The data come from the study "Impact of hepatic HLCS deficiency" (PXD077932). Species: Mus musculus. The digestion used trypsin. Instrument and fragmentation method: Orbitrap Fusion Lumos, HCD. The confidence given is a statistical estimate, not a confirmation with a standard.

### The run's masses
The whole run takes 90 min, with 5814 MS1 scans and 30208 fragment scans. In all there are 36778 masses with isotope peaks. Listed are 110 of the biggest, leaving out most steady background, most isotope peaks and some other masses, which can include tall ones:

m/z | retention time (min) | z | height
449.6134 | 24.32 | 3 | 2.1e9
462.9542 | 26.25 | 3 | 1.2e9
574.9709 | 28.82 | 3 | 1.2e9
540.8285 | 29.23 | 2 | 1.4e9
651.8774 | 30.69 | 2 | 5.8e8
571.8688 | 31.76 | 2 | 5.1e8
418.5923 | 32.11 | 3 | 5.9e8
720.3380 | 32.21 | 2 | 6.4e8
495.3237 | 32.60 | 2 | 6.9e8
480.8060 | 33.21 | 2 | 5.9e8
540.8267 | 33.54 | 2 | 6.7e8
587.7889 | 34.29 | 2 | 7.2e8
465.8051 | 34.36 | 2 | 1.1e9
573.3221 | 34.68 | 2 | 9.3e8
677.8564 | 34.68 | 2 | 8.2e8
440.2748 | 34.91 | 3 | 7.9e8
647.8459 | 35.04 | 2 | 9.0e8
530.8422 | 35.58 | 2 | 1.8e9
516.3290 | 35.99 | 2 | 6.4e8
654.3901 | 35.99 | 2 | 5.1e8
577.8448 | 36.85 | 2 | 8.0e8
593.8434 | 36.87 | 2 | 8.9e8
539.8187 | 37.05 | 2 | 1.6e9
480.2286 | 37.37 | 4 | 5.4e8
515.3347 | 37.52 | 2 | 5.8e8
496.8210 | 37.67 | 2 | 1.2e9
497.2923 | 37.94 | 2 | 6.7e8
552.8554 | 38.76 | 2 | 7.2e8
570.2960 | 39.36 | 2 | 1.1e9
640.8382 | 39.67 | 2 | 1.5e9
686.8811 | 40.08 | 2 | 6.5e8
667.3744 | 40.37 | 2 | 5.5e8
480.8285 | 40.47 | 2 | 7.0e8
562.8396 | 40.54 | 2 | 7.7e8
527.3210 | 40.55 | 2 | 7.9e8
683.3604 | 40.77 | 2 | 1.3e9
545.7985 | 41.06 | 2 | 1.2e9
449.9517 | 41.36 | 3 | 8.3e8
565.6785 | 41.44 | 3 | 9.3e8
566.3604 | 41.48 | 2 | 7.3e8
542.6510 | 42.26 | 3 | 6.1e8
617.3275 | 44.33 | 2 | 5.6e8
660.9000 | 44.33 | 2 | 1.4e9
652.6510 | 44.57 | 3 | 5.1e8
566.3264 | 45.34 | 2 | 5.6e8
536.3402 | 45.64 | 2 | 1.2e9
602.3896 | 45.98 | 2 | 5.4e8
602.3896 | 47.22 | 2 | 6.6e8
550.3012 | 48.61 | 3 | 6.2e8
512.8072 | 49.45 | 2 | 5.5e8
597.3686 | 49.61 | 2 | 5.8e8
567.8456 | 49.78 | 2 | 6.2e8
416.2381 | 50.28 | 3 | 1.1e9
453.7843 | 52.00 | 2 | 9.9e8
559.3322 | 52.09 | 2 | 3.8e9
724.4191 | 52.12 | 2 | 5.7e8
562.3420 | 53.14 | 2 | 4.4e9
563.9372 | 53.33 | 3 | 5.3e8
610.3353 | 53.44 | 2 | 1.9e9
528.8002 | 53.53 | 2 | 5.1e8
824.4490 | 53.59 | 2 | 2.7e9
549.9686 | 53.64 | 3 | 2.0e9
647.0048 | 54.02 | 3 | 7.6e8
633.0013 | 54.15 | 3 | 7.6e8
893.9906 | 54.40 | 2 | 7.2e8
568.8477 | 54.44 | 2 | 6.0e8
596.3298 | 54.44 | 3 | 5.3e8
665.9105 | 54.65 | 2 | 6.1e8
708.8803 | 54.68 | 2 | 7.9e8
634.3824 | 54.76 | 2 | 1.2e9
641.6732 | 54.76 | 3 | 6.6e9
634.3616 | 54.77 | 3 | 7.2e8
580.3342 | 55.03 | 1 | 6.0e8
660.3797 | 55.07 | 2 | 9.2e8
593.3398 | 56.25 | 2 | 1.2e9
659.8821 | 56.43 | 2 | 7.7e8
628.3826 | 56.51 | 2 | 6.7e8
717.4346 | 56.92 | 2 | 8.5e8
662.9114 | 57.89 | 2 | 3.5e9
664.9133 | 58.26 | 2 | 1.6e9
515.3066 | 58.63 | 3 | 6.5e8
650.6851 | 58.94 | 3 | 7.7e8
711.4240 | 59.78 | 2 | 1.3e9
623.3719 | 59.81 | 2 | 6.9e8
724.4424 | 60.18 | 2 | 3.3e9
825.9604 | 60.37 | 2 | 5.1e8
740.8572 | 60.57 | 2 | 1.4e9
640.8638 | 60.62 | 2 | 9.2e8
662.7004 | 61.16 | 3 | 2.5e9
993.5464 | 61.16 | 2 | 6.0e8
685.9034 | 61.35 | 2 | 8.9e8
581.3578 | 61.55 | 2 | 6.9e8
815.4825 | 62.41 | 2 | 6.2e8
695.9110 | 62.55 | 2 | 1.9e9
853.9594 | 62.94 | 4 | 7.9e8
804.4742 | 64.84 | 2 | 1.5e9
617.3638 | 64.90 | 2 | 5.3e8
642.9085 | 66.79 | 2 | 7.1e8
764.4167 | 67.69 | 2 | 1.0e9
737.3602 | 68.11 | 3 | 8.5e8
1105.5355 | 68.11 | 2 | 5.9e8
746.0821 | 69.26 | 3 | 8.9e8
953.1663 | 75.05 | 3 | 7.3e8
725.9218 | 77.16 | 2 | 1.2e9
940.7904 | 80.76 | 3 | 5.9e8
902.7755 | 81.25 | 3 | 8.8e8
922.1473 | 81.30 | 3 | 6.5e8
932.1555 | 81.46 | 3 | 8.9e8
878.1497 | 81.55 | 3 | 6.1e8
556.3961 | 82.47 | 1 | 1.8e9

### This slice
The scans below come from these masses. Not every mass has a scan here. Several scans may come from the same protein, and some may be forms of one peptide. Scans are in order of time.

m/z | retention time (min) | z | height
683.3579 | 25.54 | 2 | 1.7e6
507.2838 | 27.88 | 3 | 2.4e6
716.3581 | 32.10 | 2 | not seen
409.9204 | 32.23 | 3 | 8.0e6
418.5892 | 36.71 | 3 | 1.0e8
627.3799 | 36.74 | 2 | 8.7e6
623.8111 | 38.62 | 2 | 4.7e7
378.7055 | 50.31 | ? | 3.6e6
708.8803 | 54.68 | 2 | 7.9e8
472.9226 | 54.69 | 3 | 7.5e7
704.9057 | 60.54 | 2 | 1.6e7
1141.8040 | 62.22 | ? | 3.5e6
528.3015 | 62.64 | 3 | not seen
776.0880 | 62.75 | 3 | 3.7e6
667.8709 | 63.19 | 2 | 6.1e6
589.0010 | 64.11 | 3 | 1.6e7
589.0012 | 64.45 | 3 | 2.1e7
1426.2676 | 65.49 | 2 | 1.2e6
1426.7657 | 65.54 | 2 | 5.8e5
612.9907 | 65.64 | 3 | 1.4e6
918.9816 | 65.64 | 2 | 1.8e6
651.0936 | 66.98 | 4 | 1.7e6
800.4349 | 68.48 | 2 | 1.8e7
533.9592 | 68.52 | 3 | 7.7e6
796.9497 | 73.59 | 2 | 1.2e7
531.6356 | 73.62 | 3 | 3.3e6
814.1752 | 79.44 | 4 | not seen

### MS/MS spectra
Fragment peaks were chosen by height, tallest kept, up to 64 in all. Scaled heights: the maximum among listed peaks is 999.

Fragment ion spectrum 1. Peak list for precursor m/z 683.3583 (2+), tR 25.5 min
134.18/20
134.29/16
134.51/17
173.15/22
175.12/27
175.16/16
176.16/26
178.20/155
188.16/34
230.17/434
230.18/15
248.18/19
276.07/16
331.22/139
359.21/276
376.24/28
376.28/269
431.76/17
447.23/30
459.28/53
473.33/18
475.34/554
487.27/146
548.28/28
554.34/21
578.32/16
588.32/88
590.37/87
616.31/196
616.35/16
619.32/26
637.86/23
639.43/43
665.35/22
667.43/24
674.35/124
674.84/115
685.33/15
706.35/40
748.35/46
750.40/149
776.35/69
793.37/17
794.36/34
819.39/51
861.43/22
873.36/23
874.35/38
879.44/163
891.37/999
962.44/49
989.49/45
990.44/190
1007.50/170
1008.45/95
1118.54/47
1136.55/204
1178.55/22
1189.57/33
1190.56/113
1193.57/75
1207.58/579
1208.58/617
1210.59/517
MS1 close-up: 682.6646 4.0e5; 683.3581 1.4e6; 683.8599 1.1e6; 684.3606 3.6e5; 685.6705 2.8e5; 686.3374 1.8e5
Call: (tmt)-EQDC(cam)EVK(tmt) (65%)
From: Transcription regulator protein BACH1 (Bach1, P97302), if the peptide is right
Fragment ions:
m/z 376.28: y1
m/z 475.34: y2
m/z 879.44: y5
m/z 1007.50: y6
m/z 359.21: b1
m/z 487.27: b2
m/z 891.37: b5
m/z 990.44: b6
m/z 861.43: y5-H2O
m/z 989.49: y6-H2O
m/z 873.36: b5-H2O
m/z 874.35: b5-NH3
m/z 331.22: a1
m/z 459.28: a2
m/z 962.44: a6
m/z 674.35: precursor-H2O++
m/z 674.84: precursor-NH3++
m/z 276.07: int(DC(cam))
m/z 230.17: cleaved tag

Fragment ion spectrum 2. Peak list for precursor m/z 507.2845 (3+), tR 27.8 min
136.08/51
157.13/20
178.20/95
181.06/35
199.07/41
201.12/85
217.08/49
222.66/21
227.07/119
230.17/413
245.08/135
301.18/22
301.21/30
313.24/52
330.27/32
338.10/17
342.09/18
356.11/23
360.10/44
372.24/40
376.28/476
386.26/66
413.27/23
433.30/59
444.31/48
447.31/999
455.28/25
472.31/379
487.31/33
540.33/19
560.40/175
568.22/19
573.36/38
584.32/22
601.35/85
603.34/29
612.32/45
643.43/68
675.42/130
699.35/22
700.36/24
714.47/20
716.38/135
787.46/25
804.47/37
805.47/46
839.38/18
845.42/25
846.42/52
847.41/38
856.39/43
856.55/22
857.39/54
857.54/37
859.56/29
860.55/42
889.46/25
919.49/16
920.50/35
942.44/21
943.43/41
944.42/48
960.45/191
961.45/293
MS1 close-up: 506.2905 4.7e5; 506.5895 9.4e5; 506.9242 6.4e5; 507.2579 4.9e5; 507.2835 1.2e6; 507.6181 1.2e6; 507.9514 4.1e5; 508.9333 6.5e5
Call: NK(tmt)EDEDIAK(tmt) (99%)
From: Signal transducing adapter molecule 2 (Stam2, O88811)
Fragment ions:
m/z 376.28: y1
m/z 447.31: y2
m/z 560.40: y3
m/z 675.42: y4
m/z 804.47: y5
m/z 919.49: y6
m/z 472.31: b2
m/z 601.35: b3
m/z 301.18: b3++
m/z 716.38: b4
m/z 845.42: b5
m/z 960.45: b6
m/z 455.28: b2-NH3
m/z 584.32: b3-NH3
m/z 699.35: b4-NH3
m/z 942.44: b6-H2O
m/z 943.43: b6-NH3
m/z 444.31: a2
m/z 573.36: a3
m/z 217.08: int(ED-CO)
m/z 227.07: int(ED-H2O)
m/z 245.08: int(ED)
m/z 342.09: int(DED-H2O)
m/z 360.10: int(DED)
m/z 487.31: int(K(tmt)E)
m/z 230.17: cleaved tag
m/z 944.42: b6-NH3 isotope

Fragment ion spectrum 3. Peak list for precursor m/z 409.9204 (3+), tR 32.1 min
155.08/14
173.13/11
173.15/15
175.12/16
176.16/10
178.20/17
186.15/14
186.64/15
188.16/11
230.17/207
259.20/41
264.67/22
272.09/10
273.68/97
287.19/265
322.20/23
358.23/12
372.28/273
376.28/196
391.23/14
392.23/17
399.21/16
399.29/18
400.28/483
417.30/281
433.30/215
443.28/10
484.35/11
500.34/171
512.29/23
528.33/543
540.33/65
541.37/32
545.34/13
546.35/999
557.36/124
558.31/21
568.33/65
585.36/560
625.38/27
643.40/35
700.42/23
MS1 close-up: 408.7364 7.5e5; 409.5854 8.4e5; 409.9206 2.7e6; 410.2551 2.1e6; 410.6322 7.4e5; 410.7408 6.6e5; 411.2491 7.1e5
Call: (tmt)-GLQGPP(ox)GK(tmt) (90%)
From: Mannose-binding protein C (Mbl2, P41317) (or a close relative)
Fragment ions:
m/z 376.28: y1
m/z 433.30: y2
m/z 546.35: y3
m/z 273.68: y3++
m/z 643.40: y4
m/z 322.20: y4++
m/z 700.42: y5
m/z 287.19: b1
m/z 400.28: b2
m/z 528.33: b3
m/z 585.36: b4
m/z 568.33: b4-NH3
m/z 259.20: a1
m/z 372.28: a2
m/z 500.34: a3
m/z 557.36: a4
m/z 155.08: int(GP)
m/z 230.17: cleaved tag

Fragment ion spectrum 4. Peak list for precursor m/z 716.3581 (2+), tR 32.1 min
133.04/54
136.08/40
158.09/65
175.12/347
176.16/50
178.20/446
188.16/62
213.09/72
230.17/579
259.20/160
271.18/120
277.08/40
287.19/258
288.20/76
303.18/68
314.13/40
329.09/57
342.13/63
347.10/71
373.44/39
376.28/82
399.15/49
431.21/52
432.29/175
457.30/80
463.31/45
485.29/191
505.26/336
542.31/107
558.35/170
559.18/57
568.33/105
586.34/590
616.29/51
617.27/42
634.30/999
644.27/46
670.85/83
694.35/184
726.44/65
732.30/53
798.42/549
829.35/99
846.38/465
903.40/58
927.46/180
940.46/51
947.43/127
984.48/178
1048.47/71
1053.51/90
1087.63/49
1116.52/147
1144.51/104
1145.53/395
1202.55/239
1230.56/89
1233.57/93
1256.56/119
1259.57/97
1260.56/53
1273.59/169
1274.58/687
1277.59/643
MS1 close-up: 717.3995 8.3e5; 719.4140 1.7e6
Call: (tmt)-GPTTPDEGC(cam)LR (99%)
From: Ubiquitin carboxyl-terminal hydrolase 19 (Usp19, Q3UJD6)
Fragment ions:
m/z 175.12: y1
m/z 288.20: y2
m/z 505.26: y4
m/z 634.30: y5
m/z 846.38: y7
m/z 947.43: y8
m/z 1048.47: y9
m/z 1145.53: y10
m/z 287.19: b1
m/z 485.29: b3
m/z 586.34: b4
m/z 798.42: b6
m/z 927.46: b7
m/z 984.48: b8
m/z 1144.51: b9
m/z 158.09: y1-NH3
m/z 271.18: y2-NH3
m/z 431.21: y3-NH3
m/z 616.29: y5-H2O
m/z 617.27: y5-NH3
m/z 732.30: y6-NH3
m/z 829.35: y7-NH3
m/z 568.33: b4-H2O
m/z 259.20: a1
m/z 457.30: a3
m/z 558.35: a4
m/z 1116.52: a9
m/z 213.09: int(PD)
m/z 314.13: int(TPD)
m/z 329.09: int(EGC(cam)-H2O)
m/z 342.13: int(PDE)
m/z 347.10: int(EGC(cam))
m/z 399.15: int(PDEG)
m/z 559.18: int(PDEGC(cam))
m/z 133.04: imm C(cam)
m/z 230.17: cleaved tag

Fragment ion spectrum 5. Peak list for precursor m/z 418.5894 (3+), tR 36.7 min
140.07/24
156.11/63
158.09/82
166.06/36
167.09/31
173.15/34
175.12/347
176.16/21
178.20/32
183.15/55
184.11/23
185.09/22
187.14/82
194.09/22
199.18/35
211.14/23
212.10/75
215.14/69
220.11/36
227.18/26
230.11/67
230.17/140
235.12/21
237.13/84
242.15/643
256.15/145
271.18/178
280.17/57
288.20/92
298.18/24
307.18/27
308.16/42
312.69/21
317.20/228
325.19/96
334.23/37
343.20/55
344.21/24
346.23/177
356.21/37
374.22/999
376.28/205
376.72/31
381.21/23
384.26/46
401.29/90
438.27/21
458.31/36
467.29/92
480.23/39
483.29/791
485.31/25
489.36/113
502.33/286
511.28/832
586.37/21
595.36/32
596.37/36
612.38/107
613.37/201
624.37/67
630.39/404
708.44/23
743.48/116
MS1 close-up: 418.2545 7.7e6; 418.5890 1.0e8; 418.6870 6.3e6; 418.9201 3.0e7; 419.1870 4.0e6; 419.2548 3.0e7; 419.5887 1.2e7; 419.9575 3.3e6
Call: (tmt)-SGHIQTLLR (99%)
From: Transmembrane emp24 domain-containing protein 5 (Tmed5, Q9CXE7)
Fragment ions:
m/z 175.12: y1
m/z 288.20: y2
m/z 401.29: y3
m/z 502.33: y4
m/z 630.39: y5
m/z 743.48: y6
m/z 317.20: b1
m/z 374.22: b2
m/z 511.28: b3
m/z 256.15: b3++
m/z 624.37: b4
m/z 312.69: b4++
m/z 376.72: b5++
m/z 158.09: y1-NH3
m/z 271.18: y2-NH3
m/z 384.26: y3-NH3
m/z 485.31: y4-NH3
m/z 612.38: y5-H2O
m/z 613.37: y5-NH3
m/z 356.21: b2-H2O
m/z 346.23: a2
m/z 483.29: a3
m/z 596.37: a4
m/z 187.14: int(TL-CO)
m/z 199.18: int(LL-CO)
m/z 212.10: int(QT-H2O)
m/z 215.14: int(TL)
m/z 227.18: int(LL)
m/z 230.11: int(QT)
m/z 242.15: int(IQ)
m/z 325.19: int(IQT-H2O)
m/z 343.20: int(IQT)
m/z 230.17: cleaved tag

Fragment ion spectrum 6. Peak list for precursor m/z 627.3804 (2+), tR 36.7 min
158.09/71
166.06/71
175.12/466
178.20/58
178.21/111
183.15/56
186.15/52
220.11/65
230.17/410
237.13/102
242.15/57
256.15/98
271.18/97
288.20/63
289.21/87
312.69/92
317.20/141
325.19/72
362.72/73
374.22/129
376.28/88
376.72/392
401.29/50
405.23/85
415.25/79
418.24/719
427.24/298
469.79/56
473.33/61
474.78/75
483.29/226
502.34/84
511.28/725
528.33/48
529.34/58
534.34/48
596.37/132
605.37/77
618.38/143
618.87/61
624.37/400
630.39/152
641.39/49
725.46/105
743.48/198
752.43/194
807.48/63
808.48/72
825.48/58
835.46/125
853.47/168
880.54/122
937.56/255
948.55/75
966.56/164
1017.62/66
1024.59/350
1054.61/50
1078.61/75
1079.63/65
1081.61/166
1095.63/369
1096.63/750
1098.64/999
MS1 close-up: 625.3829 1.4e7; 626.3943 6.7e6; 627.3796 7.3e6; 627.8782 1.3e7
The same neutral mass as scan 5, in a different charge state and at about the same time. Shared peaks include scan 5's b4++, b5++, y1, y2, y3, y4, y5 and y6.
Call: (tmt)-SGHIQTLLR (99%)
From: Transmembrane emp24 domain-containing protein 5 (Tmed5, Q9CXE7)
Fragment ions:
m/z 175.12: y1
m/z 288.20: y2
m/z 401.29: y3
m/z 502.34: y4
m/z 630.39: y5
m/z 743.48: y6
m/z 880.54: y7
m/z 937.56: y8
m/z 317.20: b1
m/z 374.22: b2
m/z 511.28: b3
m/z 624.37: b4
m/z 312.69: b4++
m/z 752.43: b5
m/z 376.72: b5++
m/z 853.47: b6
m/z 427.24: b6++
m/z 966.56: b7
m/z 158.09: y1-NH3
m/z 271.18: y2-NH3
m/z 835.46: b6-H2O
m/z 418.24: b6-H2O++
m/z 948.55: b7-H2O
m/z 474.78: b7-H2O++
m/z 289.21: a1
m/z 483.29: a3
m/z 596.37: a4
m/z 825.48: a6
m/z 618.38: precursor-H2O++
m/z 618.87: precursor-NH3++
m/z 242.15: int(IQ)
m/z 230.17: cleaved tag

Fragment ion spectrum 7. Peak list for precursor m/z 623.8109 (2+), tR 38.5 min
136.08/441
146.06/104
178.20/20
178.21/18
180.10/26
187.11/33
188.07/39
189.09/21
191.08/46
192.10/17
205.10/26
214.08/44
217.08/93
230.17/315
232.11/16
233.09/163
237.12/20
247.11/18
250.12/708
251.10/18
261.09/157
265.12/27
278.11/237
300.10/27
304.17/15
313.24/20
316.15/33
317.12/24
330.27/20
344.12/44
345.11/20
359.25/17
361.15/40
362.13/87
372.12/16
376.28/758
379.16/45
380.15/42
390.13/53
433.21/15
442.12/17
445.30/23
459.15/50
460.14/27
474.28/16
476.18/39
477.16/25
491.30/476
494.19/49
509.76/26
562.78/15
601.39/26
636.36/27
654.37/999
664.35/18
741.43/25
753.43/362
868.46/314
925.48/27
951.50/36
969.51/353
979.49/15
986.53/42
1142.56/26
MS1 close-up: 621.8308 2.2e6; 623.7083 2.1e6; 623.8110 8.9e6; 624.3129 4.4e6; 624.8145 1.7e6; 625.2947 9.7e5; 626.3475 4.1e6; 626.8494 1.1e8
Call: NYTDVYDK(tmt) (99%)
From: Guanine deaminase (Gda, Q9R111)
Fragment ions:
m/z 376.28: y1
m/z 491.30: y2
m/z 654.37: y3
m/z 753.43: y4
m/z 868.46: y5
m/z 969.51: y6
m/z 278.11: b2
m/z 379.16: b3
m/z 494.19: b4
m/z 359.25: y1-NH3
m/z 474.28: y2-NH3
m/z 636.36: y3-H2O
m/z 951.50: y6-H2O
m/z 261.09: b2-NH3
m/z 361.15: b3-H2O
m/z 362.13: b3-NH3
m/z 476.18: b4-H2O
m/z 477.16: b4-NH3
m/z 250.12: a2
m/z 189.09: int(TD-CO)
m/z 217.08: int(TD)
m/z 237.12: int(YT-CO)
m/z 247.11: int(YT-H2O)
m/z 265.12: int(YT)
m/z 316.15: int(TDV)
m/z 380.15: int(YTD)
m/z 136.08: imm Y
m/z 230.17: cleaved tag

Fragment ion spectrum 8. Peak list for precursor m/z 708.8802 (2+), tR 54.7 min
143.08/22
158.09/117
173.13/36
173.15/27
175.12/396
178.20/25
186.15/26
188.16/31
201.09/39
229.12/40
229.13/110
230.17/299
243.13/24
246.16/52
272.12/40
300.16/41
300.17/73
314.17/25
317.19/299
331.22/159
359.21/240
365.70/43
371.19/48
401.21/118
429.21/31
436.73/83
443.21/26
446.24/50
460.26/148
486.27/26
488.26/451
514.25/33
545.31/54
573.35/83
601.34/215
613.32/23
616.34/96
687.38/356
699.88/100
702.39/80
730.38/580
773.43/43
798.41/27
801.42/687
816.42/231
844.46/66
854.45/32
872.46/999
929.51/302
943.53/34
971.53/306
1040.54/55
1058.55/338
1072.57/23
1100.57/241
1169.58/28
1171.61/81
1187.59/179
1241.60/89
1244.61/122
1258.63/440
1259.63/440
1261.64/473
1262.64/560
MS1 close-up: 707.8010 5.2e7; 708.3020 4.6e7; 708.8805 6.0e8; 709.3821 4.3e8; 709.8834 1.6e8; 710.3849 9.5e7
Call: (tmt)-EEIEAAVEAAR (99%)
From: 2-aminomuconic semialdehyde dehydrogenase (Aldh8a1, Q8BH00)
Fragment ions:
m/z 175.12: y1
m/z 246.16: y2
m/z 317.19: y3
m/z 446.24: y4
m/z 545.31: y5
m/z 616.34: y6
m/z 687.38: y7
m/z 816.42: y8
m/z 929.51: y9
m/z 1058.55: y10
m/z 359.21: b1
m/z 488.26: b2
m/z 601.34: b3
m/z 730.38: b4
m/z 801.42: b5
m/z 872.46: b6
m/z 971.53: b7
m/z 1100.57: b8
m/z 1171.61: b9
m/z 158.09: y1-NH3
m/z 229.13: y2-NH3
m/z 300.17: y3-NH3
m/z 429.21: y4-NH3
m/z 798.41: y8-H2O
m/z 1040.54: y10-H2O
m/z 854.45: b6-H2O
m/z 331.22: a1
m/z 460.26: a2
m/z 573.35: a3
m/z 702.39: a4
m/z 773.43: a5
m/z 844.46: a6
m/z 943.53: a7
m/z 1072.57: a8
m/z 699.88: precursor-H2O++
m/z 143.08: int(AA)
m/z 201.09: int(EA)
m/z 229.12: int(VE)
m/z 243.13: int(EI)
m/z 272.12: int(EAA)
m/z 300.16: int(AVE)
m/z 314.17: int(IEA)
m/z 371.19: int(EAAV)
m/z 443.21: int(EIEA)
m/z 230.17: cleaved tag

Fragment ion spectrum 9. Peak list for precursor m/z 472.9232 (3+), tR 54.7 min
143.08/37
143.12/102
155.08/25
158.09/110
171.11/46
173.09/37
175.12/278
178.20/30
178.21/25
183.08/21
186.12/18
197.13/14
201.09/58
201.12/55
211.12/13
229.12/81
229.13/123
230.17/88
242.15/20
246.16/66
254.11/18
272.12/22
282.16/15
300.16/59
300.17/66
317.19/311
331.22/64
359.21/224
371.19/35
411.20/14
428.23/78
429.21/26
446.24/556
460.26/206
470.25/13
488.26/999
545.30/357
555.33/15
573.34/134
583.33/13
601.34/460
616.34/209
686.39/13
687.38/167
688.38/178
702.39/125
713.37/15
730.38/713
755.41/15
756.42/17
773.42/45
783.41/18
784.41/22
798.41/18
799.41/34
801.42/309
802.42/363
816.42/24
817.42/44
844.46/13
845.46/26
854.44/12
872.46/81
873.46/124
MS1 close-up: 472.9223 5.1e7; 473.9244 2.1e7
Same neutral mass as scan 8, at another charge and at about the same time. The peaks in common include scan 8's y1, y2, y3, y4, y5, y6, y7 and y8.
Call: (tmt)-EEIEAAVEAAR (99%)
From: 2-aminomuconic semialdehyde dehydrogenase (Aldh8a1, Q8BH00)
Fragment ions:
m/z 175.12: y1
m/z 246.16: y2
m/z 317.19: y3
m/z 446.24: y4
m/z 545.30: y5
m/z 616.34: y6
m/z 687.38: y7
m/z 816.42: y8
m/z 359.21: b1
m/z 488.26: b2
m/z 601.34: b3
m/z 730.38: b4
m/z 801.42: b5
m/z 872.46: b6
m/z 158.09: y1-NH3
m/z 229.13: y2-NH3
m/z 300.17: y3-NH3
m/z 428.23: y4-H2O
m/z 429.21: y4-NH3
m/z 798.41: y8-H2O
m/z 470.25: b2-H2O
m/z 583.33: b3-H2O
m/z 783.41: b5-H2O
m/z 854.44: b6-H2O
m/z 331.22: a1
m/z 460.26: a2
m/z 573.34: a3
m/z 702.39: a4
m/z 773.42: a5
m/z 844.46: a6
m/z 143.08: int(AA)
m/z 143.12: int(AV-CO)
m/z 171.11: int(AV)
m/z 173.09: int(EA-CO)
m/z 183.08: int(EA-H2O)
m/z 201.09: int(EA)
m/z 201.12: int(VE-CO)
m/z 229.12: int(VE)
m/z 242.15: int(AAV)
m/z 254.11: int(EAA-H2O)
m/z 272.12: int(EAA)
m/z 300.16: int(AVE)
m/z 371.19: int(EAAV)
m/z 230.17: cleaved tag

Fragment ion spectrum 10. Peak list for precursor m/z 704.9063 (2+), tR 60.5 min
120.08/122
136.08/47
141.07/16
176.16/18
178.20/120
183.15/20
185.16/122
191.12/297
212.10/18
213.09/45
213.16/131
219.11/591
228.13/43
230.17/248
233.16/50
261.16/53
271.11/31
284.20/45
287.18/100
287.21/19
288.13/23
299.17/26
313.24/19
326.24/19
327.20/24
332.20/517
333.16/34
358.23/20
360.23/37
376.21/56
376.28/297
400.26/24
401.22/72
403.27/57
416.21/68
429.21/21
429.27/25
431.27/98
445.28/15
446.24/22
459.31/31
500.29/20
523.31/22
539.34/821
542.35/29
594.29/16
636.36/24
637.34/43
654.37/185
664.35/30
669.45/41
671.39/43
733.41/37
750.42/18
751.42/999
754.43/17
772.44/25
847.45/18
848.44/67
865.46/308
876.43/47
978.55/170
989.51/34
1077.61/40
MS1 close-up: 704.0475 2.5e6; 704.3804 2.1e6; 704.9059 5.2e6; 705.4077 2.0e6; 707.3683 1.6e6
Call: AFIVLNPDYK(tmt) (99%)
From: Acyl-coenzyme A synthetase ACSM3, mitochondrial (Acsm3, Q3UNX5)
Fragment ions:
m/z 376.28: y1
m/z 539.34: y2
m/z 654.37: y3
m/z 751.42: y4
m/z 865.46: y5
m/z 978.55: y6
m/z 1077.61: y7
m/z 219.11: b2
m/z 332.20: b3
m/z 431.27: b4
m/z 636.36: y3-H2O
m/z 637.34: y3-NH3
m/z 733.41: y4-H2O
m/z 847.45: y5-H2O
m/z 848.44: y5-NH3
m/z 191.12: a2
m/z 403.27: a4
m/z 185.16: int(IV-CO)
m/z 212.10: int(NP)
m/z 213.09: int(PD)
m/z 213.16: int(IV)
m/z 228.13: int(LN)
m/z 233.16: int(FI-CO)
m/z 261.16: int(FI)
m/z 326.24: int(IVL)
m/z 327.20: int(VLN)
m/z 360.23: int(FIV)
m/z 120.08: imm F
m/z 136.08: imm Y
m/z 230.17: cleaved tag

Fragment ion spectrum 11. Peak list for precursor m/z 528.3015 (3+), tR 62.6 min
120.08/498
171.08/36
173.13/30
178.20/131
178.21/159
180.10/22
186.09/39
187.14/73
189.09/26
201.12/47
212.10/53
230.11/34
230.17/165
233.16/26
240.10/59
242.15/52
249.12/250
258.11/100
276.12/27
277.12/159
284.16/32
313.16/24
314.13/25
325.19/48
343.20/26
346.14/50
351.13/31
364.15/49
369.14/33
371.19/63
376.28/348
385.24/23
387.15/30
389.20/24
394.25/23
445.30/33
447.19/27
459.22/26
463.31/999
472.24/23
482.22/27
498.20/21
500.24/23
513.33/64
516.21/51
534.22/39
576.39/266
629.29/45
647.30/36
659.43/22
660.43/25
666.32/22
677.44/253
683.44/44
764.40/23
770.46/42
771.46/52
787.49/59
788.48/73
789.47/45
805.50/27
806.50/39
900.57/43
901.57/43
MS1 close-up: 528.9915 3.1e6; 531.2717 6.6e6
Call: FESTSILQTLSK(tmt) (99%)
From: Acyl-coenzyme A synthetase ACSM3, mitochondrial (Acsm3, Q3UNX5)
Fragment ions:
m/z 376.28: y1
m/z 463.31: y2
m/z 576.39: y3
m/z 677.44: y4
m/z 805.50: y5
m/z 277.12: b2
m/z 364.15: b3
m/z 445.30: y2-H2O
m/z 659.43: y4-H2O
m/z 787.49: y5-H2O
m/z 394.25: y5-H2O++
m/z 900.57: y6-H2O
m/z 346.14: b3-H2O
m/z 447.19: b4-H2O
m/z 534.22: b5-H2O
m/z 647.30: b6-H2O
m/z 249.12: a2
m/z 171.08: int(ST-H2O)
m/z 173.13: int(SI-CO)
m/z 189.09: int(ST)
m/z 201.12: int(SI)
m/z 212.10: int(QT-H2O)
m/z 230.11: int(QT)
m/z 242.15: int(LQ)
m/z 258.11: int(STS-H2O)
m/z 276.12: int(STS)
m/z 325.19: int(LQT-H2O)
m/z 343.20: int(LQT)
m/z 389.20: int(STSI)
m/z 120.08: imm F
m/z 230.17: cleaved tag
m/z 901.57: y6-H2O isotope

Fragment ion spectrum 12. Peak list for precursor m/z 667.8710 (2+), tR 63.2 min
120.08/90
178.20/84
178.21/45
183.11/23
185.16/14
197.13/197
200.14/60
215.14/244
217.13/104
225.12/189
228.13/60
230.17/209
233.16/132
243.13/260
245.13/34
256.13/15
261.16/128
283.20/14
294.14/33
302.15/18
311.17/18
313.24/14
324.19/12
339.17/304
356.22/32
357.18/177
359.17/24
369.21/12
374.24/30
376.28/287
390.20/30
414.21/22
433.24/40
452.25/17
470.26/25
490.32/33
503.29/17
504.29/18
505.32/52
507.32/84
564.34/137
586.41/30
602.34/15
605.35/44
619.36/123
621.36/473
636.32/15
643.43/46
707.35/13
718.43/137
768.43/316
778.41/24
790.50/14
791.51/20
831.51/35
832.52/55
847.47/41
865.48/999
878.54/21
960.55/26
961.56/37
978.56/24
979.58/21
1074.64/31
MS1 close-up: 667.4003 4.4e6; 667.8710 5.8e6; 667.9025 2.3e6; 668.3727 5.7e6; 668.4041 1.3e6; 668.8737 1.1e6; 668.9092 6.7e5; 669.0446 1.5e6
Call: ELNLPFGGMK(tmt) (99%)
From: 2-aminomuconic semialdehyde dehydrogenase (Aldh8a1, Q8BH00)
Fragment ions:
m/z 376.28: y1
m/z 507.32: y2
m/z 564.34: y3
m/z 621.36: y4
m/z 768.43: y5
m/z 865.48: y6
m/z 433.24: y6++
m/z 978.56: y7
m/z 243.13: b2
m/z 357.18: b3
m/z 470.26: b4
m/z 225.12: b2-H2O
m/z 339.17: b3-H2O
m/z 452.25: b4-H2O
m/z 215.14: a2
m/z 200.14: int(LN-CO)
m/z 217.13: int(PF-CO)
m/z 228.13: int(LN)
m/z 245.13: int(PF)
m/z 302.15: int(PFG)
m/z 359.17: int(PFGG)
m/z 120.08: imm F
m/z 230.17: cleaved tag

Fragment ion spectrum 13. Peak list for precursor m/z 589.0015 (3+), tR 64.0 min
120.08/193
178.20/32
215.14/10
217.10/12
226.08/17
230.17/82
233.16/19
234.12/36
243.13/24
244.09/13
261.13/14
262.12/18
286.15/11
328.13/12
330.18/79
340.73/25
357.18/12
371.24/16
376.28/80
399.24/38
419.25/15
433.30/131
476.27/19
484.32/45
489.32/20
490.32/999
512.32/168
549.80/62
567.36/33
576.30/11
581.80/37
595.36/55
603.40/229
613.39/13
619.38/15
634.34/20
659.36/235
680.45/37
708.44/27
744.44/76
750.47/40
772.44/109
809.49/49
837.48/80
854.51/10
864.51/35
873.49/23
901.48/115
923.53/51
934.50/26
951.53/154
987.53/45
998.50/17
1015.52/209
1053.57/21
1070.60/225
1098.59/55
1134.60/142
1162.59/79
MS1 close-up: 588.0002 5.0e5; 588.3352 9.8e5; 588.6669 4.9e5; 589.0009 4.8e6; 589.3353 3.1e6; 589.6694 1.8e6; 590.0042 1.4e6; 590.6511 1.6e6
Call: RELLM(ox)LENFIGGK(tmt) (99%)
From: 2-aminomuconic semialdehyde dehydrogenase (Aldh8a1, Q8BH00)
Fragment ions:
m/z 376.28: y1
m/z 433.30: y2
m/z 490.32: y3
m/z 603.40: y4
m/z 750.47: y5
m/z 864.51: y6
m/z 286.15: b2
m/z 399.24: b3
m/z 512.32: b4
m/z 659.36: b5
m/z 330.18: b5++
m/z 772.44: b6
m/z 901.48: b7
m/z 1015.52: b8
m/z 1162.59: b9
m/z 581.80: b9++
m/z 595.36: b5-CH4SO
m/z 708.44: b6-CH4SO
m/z 837.48: b7-CH4SO
m/z 951.53: b8-CH4SO
m/z 998.50: b8-NH3
m/z 1098.59: b9-CH4SO
m/z 371.24: a3
m/z 484.32: a4
m/z 744.44: a6
m/z 873.49: a7
m/z 987.53: a8
m/z 1134.60: a9
m/z 215.14: int(EL-CO)
m/z 226.08: int(EN-H2O)
m/z 234.12: int(NF-CO)
m/z 243.13: int(EL)
m/z 244.09: int(EN)
m/z 261.13: int(LM(ox))
m/z 262.12: int(NF)
m/z 357.18: int(LEN)
m/z 120.08: imm F
m/z 230.17: cleaved tag

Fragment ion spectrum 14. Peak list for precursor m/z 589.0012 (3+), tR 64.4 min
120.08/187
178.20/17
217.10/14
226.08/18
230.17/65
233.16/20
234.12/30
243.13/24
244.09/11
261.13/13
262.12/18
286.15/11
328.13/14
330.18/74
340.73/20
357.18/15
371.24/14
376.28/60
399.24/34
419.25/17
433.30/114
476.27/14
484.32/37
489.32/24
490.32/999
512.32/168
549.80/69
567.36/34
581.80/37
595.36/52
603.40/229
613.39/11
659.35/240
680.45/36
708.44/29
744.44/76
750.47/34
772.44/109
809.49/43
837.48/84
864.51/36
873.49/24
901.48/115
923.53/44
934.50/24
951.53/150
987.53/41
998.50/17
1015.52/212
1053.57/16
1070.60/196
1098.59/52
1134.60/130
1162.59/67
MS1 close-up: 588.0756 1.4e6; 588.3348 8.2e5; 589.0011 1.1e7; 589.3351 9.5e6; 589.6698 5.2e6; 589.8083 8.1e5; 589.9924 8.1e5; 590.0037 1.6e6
The same precursor as scan 13 and at about the same time. The peaks in common include that scan's b9, b9++, y1, y2, y3, y4, y5 and y6.
Call: RELLM(ox)LENFIGGK(tmt) (99%)
From: 2-aminomuconic semialdehyde dehydrogenase (Aldh8a1, Q8BH00)
Fragment ions:
m/z 376.28: y1
m/z 433.30: y2
m/z 490.32: y3
m/z 603.40: y4
m/z 750.47: y5
m/z 864.51: y6
m/z 286.15: b2
m/z 399.24: b3
m/z 512.32: b4
m/z 659.35: b5
m/z 330.18: b5++
m/z 772.44: b6
m/z 901.48: b7
m/z 1015.52: b8
m/z 1162.59: b9
m/z 581.80: b9++
m/z 595.36: b5-CH4SO
m/z 708.44: b6-CH4SO
m/z 837.48: b7-CH4SO
m/z 951.53: b8-CH4SO
m/z 998.50: b8-NH3
m/z 1098.59: b9-CH4SO
m/z 371.24: a3
m/z 484.32: a4
m/z 744.44: a6
m/z 873.49: a7
m/z 987.53: a8
m/z 1134.60: a9
m/z 226.08: int(EN-H2O)
m/z 234.12: int(NF-CO)
m/z 243.13: int(EL)
m/z 244.09: int(EN)
m/z 261.13: int(LM(ox))
m/z 262.12: int(NF)
m/z 357.18: int(LEN)
m/z 120.08: imm F
m/z 230.17: cleaved tag

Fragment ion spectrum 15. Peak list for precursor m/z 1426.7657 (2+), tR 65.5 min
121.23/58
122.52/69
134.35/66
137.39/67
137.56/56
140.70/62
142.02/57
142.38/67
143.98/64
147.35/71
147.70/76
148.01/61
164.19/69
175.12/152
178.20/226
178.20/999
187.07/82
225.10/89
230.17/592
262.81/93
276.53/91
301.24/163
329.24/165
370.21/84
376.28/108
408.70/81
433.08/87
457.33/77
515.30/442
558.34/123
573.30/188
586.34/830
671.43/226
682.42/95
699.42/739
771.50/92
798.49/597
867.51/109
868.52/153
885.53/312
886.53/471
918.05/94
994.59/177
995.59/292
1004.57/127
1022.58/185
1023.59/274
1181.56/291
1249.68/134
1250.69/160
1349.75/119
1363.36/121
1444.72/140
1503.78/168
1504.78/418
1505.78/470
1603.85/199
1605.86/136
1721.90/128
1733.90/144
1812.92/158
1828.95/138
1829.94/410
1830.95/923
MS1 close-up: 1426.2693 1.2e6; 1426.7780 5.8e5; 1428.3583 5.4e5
Call: (tmt)-VGEALVSHPEVPLISFTGSQPTAER via the M+2 peak (85%); else (tmt)-VGEALVSHPEVPLISFTGSQ(deam)PTAER via the M+1 peak (5%)
Either deamidation, or the instrument picked a heavier isotope.
From: 2-aminomuconic semialdehyde dehydrogenase (Aldh8a1, Q8BH00)
Fragment ions for the first candidate:
m/z 175.12: y1
m/z 573.30: y5
m/z 1503.78: y14
m/z 1828.95: y17
m/z 329.24: b1
m/z 515.30: b3
m/z 586.34: b4
m/z 699.42: b5
m/z 798.49: b6
m/z 885.53: b7
m/z 1022.58: b8
m/z 867.51: b7-H2O
m/z 1004.57: b8-H2O
m/z 301.24: a1
m/z 558.34: a4
m/z 671.43: a5
m/z 994.59: a8
m/z 230.17: cleaved tag
m/z 868.52: b7-H2O isotope
m/z 886.53: b7 isotope
m/z 995.59: a8 isotope
m/z 1023.59: b8 isotope
m/z 1504.78: y14 isotope
m/z 1505.78: y14 2nd isotope
m/z 1829.94: y17 isotope
m/z 1830.95: y17 2nd isotope

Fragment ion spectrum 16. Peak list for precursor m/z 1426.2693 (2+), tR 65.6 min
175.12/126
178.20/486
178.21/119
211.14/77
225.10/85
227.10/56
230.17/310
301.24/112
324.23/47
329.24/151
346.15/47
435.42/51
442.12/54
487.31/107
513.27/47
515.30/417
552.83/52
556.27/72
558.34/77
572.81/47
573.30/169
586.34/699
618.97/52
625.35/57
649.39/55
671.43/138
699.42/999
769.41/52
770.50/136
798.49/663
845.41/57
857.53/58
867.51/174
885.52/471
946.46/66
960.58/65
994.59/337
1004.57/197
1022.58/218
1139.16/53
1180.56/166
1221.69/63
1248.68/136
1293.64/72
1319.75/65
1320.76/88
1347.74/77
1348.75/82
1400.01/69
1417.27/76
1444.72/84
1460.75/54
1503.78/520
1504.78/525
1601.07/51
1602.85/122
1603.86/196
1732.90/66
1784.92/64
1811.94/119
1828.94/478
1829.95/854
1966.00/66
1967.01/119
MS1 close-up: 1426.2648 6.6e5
Call: (tmt)-VGEALVSHPEVPLISFTGSQPTAER via the M+1 peak (99%)
From: 2-aminomuconic semialdehyde dehydrogenase (Aldh8a1, Q8BH00)
Fragment ions:
m/z 175.12: y1
m/z 573.30: y5
m/z 845.41: y8
m/z 946.46: y9
m/z 1180.56: y11
m/z 1293.64: y12
m/z 1503.78: y14
m/z 1602.85: y15
m/z 1828.94: y17
m/z 1966.00: y18
m/z 329.24: b1
m/z 515.30: b3
m/z 586.34: b4
m/z 699.42: b5
m/z 798.49: b6
m/z 885.52: b7
m/z 1022.58: b8
m/z 1248.68: b10
m/z 1347.74: b11
m/z 556.27: y5-NH3
m/z 867.51: b7-H2O
m/z 1004.57: b8-H2O
m/z 301.24: a1
m/z 487.31: a3
m/z 558.34: a4
m/z 671.43: a5
m/z 770.50: a6
m/z 857.53: a7
m/z 994.59: a8
m/z 1319.75: a11
m/z 211.14: int(PL)
m/z 225.10: int(SH)
m/z 227.10: int(PE)
m/z 324.23: int(PLI)
m/z 649.39: int(PEVPLI)
m/z 230.17: cleaved tag
m/z 1320.76: a11 isotope
m/z 1348.75: b11 isotope
m/z 1504.78: y14 isotope
m/z 1603.86: y15 isotope
m/z 1829.95: y17 isotope
m/z 1967.01: y18 isotope

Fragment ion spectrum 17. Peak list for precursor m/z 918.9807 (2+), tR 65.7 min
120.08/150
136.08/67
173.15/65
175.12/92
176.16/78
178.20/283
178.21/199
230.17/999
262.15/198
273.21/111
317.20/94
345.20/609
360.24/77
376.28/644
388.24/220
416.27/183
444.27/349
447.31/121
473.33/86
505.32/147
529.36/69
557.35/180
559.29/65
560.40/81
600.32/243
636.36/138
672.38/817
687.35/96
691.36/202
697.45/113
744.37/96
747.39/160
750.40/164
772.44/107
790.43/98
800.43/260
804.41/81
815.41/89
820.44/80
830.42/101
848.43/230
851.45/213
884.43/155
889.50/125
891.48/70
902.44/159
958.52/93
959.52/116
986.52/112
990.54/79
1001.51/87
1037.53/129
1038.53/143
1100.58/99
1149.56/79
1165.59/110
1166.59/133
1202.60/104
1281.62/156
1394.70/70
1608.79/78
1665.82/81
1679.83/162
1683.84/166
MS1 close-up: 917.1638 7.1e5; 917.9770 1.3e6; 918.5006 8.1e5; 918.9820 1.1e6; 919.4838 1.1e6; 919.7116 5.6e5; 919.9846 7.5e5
Call: (tmt)-DVLDQWTNMEK(tmt) (99%)
From: Acyl-coenzyme A synthetase ACSM3, mitochondrial (Acsm3, Q3UNX5)
Fragment ions:
m/z 376.28: y1
m/z 505.32: y2
m/z 636.36: y3
m/z 750.40: y4
m/z 851.45: y5
m/z 1037.53: y6
m/z 1165.59: y7
m/z 345.20: b1
m/z 444.27: b2
m/z 557.35: b3
m/z 672.38: b4
m/z 800.43: b5
m/z 986.52: b6
m/z 317.20: a1
m/z 416.27: a2
m/z 529.36: a3
m/z 772.44: a5
m/z 958.52: a6
m/z 230.17: cleaved tag
m/z 1038.53: y6 isotope
m/z 1166.59: y7 isotope

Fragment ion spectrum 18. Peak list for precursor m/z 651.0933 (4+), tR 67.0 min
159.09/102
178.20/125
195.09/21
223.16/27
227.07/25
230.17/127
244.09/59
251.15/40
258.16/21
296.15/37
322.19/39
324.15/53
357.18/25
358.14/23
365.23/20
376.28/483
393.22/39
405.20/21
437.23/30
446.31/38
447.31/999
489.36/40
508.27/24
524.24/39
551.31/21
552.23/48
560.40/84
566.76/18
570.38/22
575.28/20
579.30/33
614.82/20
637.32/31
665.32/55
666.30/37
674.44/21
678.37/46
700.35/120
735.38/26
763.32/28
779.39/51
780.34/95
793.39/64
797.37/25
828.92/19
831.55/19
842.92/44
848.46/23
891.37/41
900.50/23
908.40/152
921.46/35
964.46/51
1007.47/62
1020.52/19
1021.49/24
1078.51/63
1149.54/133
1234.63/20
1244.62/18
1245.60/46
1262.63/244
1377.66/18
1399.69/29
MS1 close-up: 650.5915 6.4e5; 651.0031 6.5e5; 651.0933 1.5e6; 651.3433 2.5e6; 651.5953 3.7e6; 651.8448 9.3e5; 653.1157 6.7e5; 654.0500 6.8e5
Call: GNWGHLDQVAALHWVQDNIAK(tmt) (99%)
From: Carboxylesterase 1E (Ces1e, Q64176)
Fragment ions:
m/z 376.28: y1
m/z 447.31: y2
m/z 560.40: y3
m/z 674.44: y4
m/z 552.23: b5
m/z 665.32: b6
m/z 780.34: b7
m/z 908.40: b8
m/z 1007.47: b9
m/z 1078.51: b10
m/z 1149.54: b11
m/z 575.28: b11++
m/z 1262.63: b12
m/z 1399.69: b13
m/z 700.35: b13++
m/z 793.39: b14++
m/z 842.92: b15++
m/z 964.46: b17++
m/z 1021.49: b18++
m/z 900.50: y6-NH3
m/z 763.32: b7-NH3
m/z 891.37: b8-NH3
m/z 566.76: b11-NH3++
m/z 1244.62: b12-H2O
m/z 1245.60: b12-NH3
m/z 524.24: a5
m/z 637.32: a6
m/z 1234.63: a12
m/z 195.09: int(GH)
m/z 223.16: int(HL-CO)
m/z 244.09: int(DQ)
m/z 251.15: int(HL)
m/z 296.15: int(HW-CO)
m/z 322.19: int(ALH)
m/z 324.15: int(HW)
m/z 357.18: int(LDQ)
m/z 358.14: int(QDN)
m/z 393.22: int(AALH)
m/z 437.23: int(LHW)
m/z 508.27: int(ALHW)
m/z 159.09: imm W
m/z 230.17: cleaved tag

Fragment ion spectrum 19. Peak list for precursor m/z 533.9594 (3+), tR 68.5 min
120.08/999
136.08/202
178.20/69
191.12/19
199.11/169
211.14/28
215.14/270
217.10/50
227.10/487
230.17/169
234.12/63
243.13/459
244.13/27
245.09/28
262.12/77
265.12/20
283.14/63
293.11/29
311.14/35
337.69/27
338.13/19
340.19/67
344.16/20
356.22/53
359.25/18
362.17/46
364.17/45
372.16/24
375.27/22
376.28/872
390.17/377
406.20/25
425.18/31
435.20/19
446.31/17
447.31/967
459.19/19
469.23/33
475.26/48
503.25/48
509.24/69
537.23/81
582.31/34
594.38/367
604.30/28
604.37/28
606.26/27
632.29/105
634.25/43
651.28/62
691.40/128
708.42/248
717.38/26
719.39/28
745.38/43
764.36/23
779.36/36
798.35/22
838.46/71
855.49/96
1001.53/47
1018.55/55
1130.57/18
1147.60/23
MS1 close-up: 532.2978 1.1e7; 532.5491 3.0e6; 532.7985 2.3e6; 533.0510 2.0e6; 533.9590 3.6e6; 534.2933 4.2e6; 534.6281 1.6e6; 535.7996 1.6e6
Call: IEIPEYFNFAK(tmt) (99%)
From: Acyl-coenzyme A synthetase ACSM3, mitochondrial (Acsm3, Q3UNX5)
Fragment ions:
m/z 376.28: y1
m/z 447.31: y2
m/z 594.38: y3
m/z 708.42: y4
m/z 855.49: y5
m/z 1018.55: y6
m/z 1147.60: y7
m/z 243.13: b2
m/z 356.22: b3
m/z 582.31: b5
m/z 745.38: b6
m/z 359.25: y1-NH3
m/z 691.40: y4-NH3
m/z 838.46: y5-NH3
m/z 1001.53: y6-NH3
m/z 1130.57: y7-NH3
m/z 215.14: a2
m/z 717.38: a6
m/z 199.11: int(PE-CO)
m/z 211.14: int(IP)
m/z 227.10: int(PE)
m/z 234.12: int(FN-CO)
m/z 262.12: int(FN)
m/z 265.12: int(EY-CO)
m/z 283.14: int(YF-CO)
m/z 293.11: int(EY)
m/z 311.14: int(YF)
m/z 340.19: int(EIP)
m/z 372.16: int(PEY-H2O)
m/z 390.17: int(PEY)
m/z 425.18: int(YFN)
m/z 469.23: int(EIPE)
m/z 503.25: int(IPEY)
m/z 537.23: int(PEYF)
m/z 651.28: int(PEYFN)
m/z 798.35: int(PEYFNF)
m/z 120.08: imm F
m/z 136.08: imm Y
m/z 230.17: cleaved tag

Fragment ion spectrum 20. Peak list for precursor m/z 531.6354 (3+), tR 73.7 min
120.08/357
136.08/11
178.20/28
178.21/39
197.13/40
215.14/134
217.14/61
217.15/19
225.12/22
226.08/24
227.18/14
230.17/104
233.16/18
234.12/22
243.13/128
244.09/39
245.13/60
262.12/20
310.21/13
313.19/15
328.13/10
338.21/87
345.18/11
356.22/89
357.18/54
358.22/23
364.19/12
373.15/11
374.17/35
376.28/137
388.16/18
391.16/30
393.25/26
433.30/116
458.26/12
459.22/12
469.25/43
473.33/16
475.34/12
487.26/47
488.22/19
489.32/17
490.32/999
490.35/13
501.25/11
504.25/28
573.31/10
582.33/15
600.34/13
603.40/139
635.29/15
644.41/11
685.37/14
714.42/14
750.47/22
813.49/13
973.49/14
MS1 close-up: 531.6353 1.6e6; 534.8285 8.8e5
Relative to scan 14, the neutral mass is about 172.10 Da lighter. The peaks in common include that scan's y1, y2, y3, y4 and y5. Shifted by that mass: that scan's b5 to 487.26 (b4 here), b6 to 600.34 (b5 here).
Call: ELLMLENFIGGK(tmt) (99%)
From: 2-aminomuconic semialdehyde dehydrogenase (Aldh8a1, Q8BH00)
Fragment ions:
m/z 376.28: y1
m/z 433.30: y2
m/z 217.15: y2++
m/z 490.32: y3
m/z 603.40: y4
m/z 750.47: y5
m/z 243.13: b2
m/z 356.22: b3
m/z 487.26: b4
m/z 600.34: b5
m/z 225.12: b2-H2O
m/z 338.21: b3-H2O
m/z 469.25: b4-H2O
m/z 582.33: b5-H2O
m/z 215.14: a2
m/z 217.14: int(LM-CO)
m/z 226.08: int(EN-H2O)
m/z 227.18: int(LL)
m/z 234.12: int(NF-CO)
m/z 244.09: int(EN)
m/z 245.13: int(LM)
m/z 262.12: int(NF)
m/z 357.18: int(LEN)
m/z 358.22: int(LLM)
m/z 373.15: int(ENF-H2O)
m/z 374.17: int(MLE)
m/z 391.16: int(ENF)
m/z 488.22: int(MLEN)
m/z 504.25: int(LENF)
m/z 120.08: imm F
m/z 230.17: cleaved tag

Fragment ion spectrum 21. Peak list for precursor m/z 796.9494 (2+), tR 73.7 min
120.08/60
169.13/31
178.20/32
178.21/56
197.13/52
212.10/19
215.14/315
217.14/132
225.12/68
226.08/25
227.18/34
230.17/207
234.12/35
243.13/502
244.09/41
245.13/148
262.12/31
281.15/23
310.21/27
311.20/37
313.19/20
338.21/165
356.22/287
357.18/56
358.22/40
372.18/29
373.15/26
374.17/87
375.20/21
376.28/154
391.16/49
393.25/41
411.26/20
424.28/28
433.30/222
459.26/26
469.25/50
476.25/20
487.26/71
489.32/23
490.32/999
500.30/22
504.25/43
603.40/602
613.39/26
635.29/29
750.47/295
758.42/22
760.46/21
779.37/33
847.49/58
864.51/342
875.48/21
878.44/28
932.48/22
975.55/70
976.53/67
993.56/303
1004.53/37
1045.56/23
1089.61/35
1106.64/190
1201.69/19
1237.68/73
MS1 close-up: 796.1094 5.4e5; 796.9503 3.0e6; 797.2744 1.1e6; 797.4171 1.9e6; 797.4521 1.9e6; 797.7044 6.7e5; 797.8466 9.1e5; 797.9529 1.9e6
Same neutral mass as scan 20, at another charge and at about the same time. Recurring here: that scan's b2, b3, b4, y1, y2, y3, y4 and y5.
Call: ELLMLENFIGGK(tmt) (99%)
From: 2-aminomuconic semialdehyde dehydrogenase (Aldh8a1, Q8BH00)
Fragment ions:
m/z 376.28: y1
m/z 433.30: y2
m/z 490.32: y3
m/z 603.40: y4
m/z 750.47: y5
m/z 864.51: y6
m/z 993.56: y7
m/z 1106.64: y8
m/z 1237.68: y9
m/z 243.13: b2
m/z 356.22: b3
m/z 487.26: b4
m/z 847.49: y6-NH3
m/z 975.55: y7-H2O
m/z 976.53: y7-NH3
m/z 1089.61: y8-NH3
m/z 225.12: b2-H2O
m/z 338.21: b3-H2O
m/z 469.25: b4-H2O
m/z 215.14: a2
m/z 459.26: a4
m/z 217.14: int(LM-CO)
m/z 226.08: int(EN-H2O)
m/z 227.18: int(LL)
m/z 234.12: int(NF-CO)
m/z 244.09: int(EN)
m/z 245.13: int(LM)
m/z 262.12: int(NF)
m/z 357.18: int(LEN)
m/z 358.22: int(LLM)
m/z 373.15: int(ENF-H2O)
m/z 374.17: int(MLE)
m/z 375.20: int(NFI)
m/z 391.16: int(ENF)
m/z 504.25: int(LENF)
m/z 120.08: imm F
m/z 230.17: cleaved tag

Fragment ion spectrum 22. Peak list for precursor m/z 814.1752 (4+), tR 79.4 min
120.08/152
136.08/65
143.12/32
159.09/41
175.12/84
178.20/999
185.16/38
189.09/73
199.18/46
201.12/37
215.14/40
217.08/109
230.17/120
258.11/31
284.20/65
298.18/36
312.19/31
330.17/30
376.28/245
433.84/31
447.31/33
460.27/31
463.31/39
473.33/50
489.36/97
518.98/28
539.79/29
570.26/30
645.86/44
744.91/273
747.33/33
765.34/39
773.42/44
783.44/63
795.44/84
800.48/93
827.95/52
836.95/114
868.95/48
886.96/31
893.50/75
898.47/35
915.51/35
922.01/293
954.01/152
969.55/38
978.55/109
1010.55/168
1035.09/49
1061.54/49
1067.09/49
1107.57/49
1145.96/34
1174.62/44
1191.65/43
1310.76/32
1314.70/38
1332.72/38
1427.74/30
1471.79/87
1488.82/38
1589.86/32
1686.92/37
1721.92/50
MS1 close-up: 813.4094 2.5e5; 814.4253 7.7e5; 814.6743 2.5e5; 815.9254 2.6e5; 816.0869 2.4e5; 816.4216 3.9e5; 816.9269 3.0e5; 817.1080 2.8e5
Call: SELSSNFEQVILGLM(ox)TPTVLYDVQELRR (99%)
From: Annexin A4 (Anxa4, P97429)
Fragment ions:
m/z 175.12: y1
m/z 800.48: y6
m/z 915.51: y7
m/z 539.79: y8++
m/z 1191.65: y9
m/z 645.86: y10++
m/z 1488.82: y12
m/z 744.91: y12++
m/z 1589.86: y13
m/z 795.44: y13++
m/z 868.95: y14++
m/z 954.01: y16++
m/z 1010.55: y17++
m/z 1067.09: y18++
m/z 217.08: b2
m/z 330.17: b3
m/z 765.34: b7
m/z 783.44: y6-NH3
m/z 898.47: y7-NH3
m/z 1061.54: y8-NH3
m/z 1174.62: y9-NH3
m/z 1471.79: y12-NH3
m/z 836.95: y14-CH4SO++
m/z 922.01: y16-CH4SO++
m/z 978.55: y17-CH4SO++
m/z 1035.09: y18-CH4SO++
m/z 747.33: b7-H2O
m/z 189.09: a2
m/z 284.20: int(ILG)
m/z 298.18: int(PTV)
m/z 120.08: imm F
m/z 136.08: imm Y

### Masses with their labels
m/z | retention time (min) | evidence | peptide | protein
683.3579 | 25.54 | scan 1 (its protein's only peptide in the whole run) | (tmt)-EQDC(cam)EVK(tmt) (uncertain) | Bach1, if the peptide is right (rests on one peptide)
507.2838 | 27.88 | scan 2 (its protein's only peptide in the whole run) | NK(tmt)EDEDIAK(tmt) | Stam2 (rests on one peptide)
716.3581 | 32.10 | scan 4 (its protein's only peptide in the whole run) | (tmt)-GPTTPDEGC(cam)LR | Usp19 (rests on one peptide)
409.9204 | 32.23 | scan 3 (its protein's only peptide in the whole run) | (tmt)-GLQGPP(ox)GK(tmt) | Mbl2 (or a close relative) (rests on one peptide)
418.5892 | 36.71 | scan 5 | (tmt)-SGHIQTLLR | Tmed5
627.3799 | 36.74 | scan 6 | (tmt)-SGHIQTLLR | Tmed5
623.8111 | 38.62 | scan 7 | NYTDVYDK(tmt) | Gda
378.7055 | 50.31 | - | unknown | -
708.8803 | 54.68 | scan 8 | (tmt)-EEIEAAVEAAR | Aldh8a1
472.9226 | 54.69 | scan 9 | (tmt)-EEIEAAVEAAR | Aldh8a1
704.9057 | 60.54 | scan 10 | AFIVLNPDYK(tmt) | Acsm3
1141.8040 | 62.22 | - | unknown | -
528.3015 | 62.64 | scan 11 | FESTSILQTLSK(tmt) | Acsm3
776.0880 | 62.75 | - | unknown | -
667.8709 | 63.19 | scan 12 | ELNLPFGGMK(tmt) | Aldh8a1
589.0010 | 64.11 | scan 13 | RELLM(ox)LENFIGGK(tmt) | Aldh8a1
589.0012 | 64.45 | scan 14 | RELLM(ox)LENFIGGK(tmt) | Aldh8a1
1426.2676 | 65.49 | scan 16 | (tmt)-VGEALVSHPEVPLISFTGSQPTAER via the M+1 peak | Aldh8a1
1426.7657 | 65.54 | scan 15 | (tmt)-VGEALVSHPEVPLISFTGSQPTAER via the M+2 peak | Aldh8a1
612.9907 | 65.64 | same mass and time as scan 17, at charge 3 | (tmt)-DVLDQWTNMEK(tmt) | Acsm3
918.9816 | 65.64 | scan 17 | (tmt)-DVLDQWTNMEK(tmt) | Acsm3
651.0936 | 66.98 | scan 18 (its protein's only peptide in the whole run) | GNWGHLDQVAALHWVQDNIAK(tmt) | Ces1e (rests on one peptide)
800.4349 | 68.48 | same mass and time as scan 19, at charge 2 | IEIPEYFNFAK(tmt) | Acsm3
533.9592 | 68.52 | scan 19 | IEIPEYFNFAK(tmt) | Acsm3
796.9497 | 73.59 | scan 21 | ELLMLENFIGGK(tmt) | Aldh8a1
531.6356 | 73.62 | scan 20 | ELLMLENFIGGK(tmt) | Aldh8a1
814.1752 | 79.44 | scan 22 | SELSSNFEQVILGLM(ox)TPTVLYDVQELRR | Anxa4

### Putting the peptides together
- Scans 8, 9, 12, 13, 14, 15, 16, 20 and 21: 5 peptides of 2-aminomuconic semialdehyde dehydrogenase (Aldh8a1, Q8BH00). These scans cover residues 5-17, 45-55, 214-238 and 452-461 of its 487 residues.
- Scans 10, 11, 17 and 19: 4 peptides of Acyl-coenzyme A synthetase ACSM3, mitochondrial (Acsm3, Q3UNX5). These scans cover residues 46-67, 300-311 and 516-525 of its 580 residues.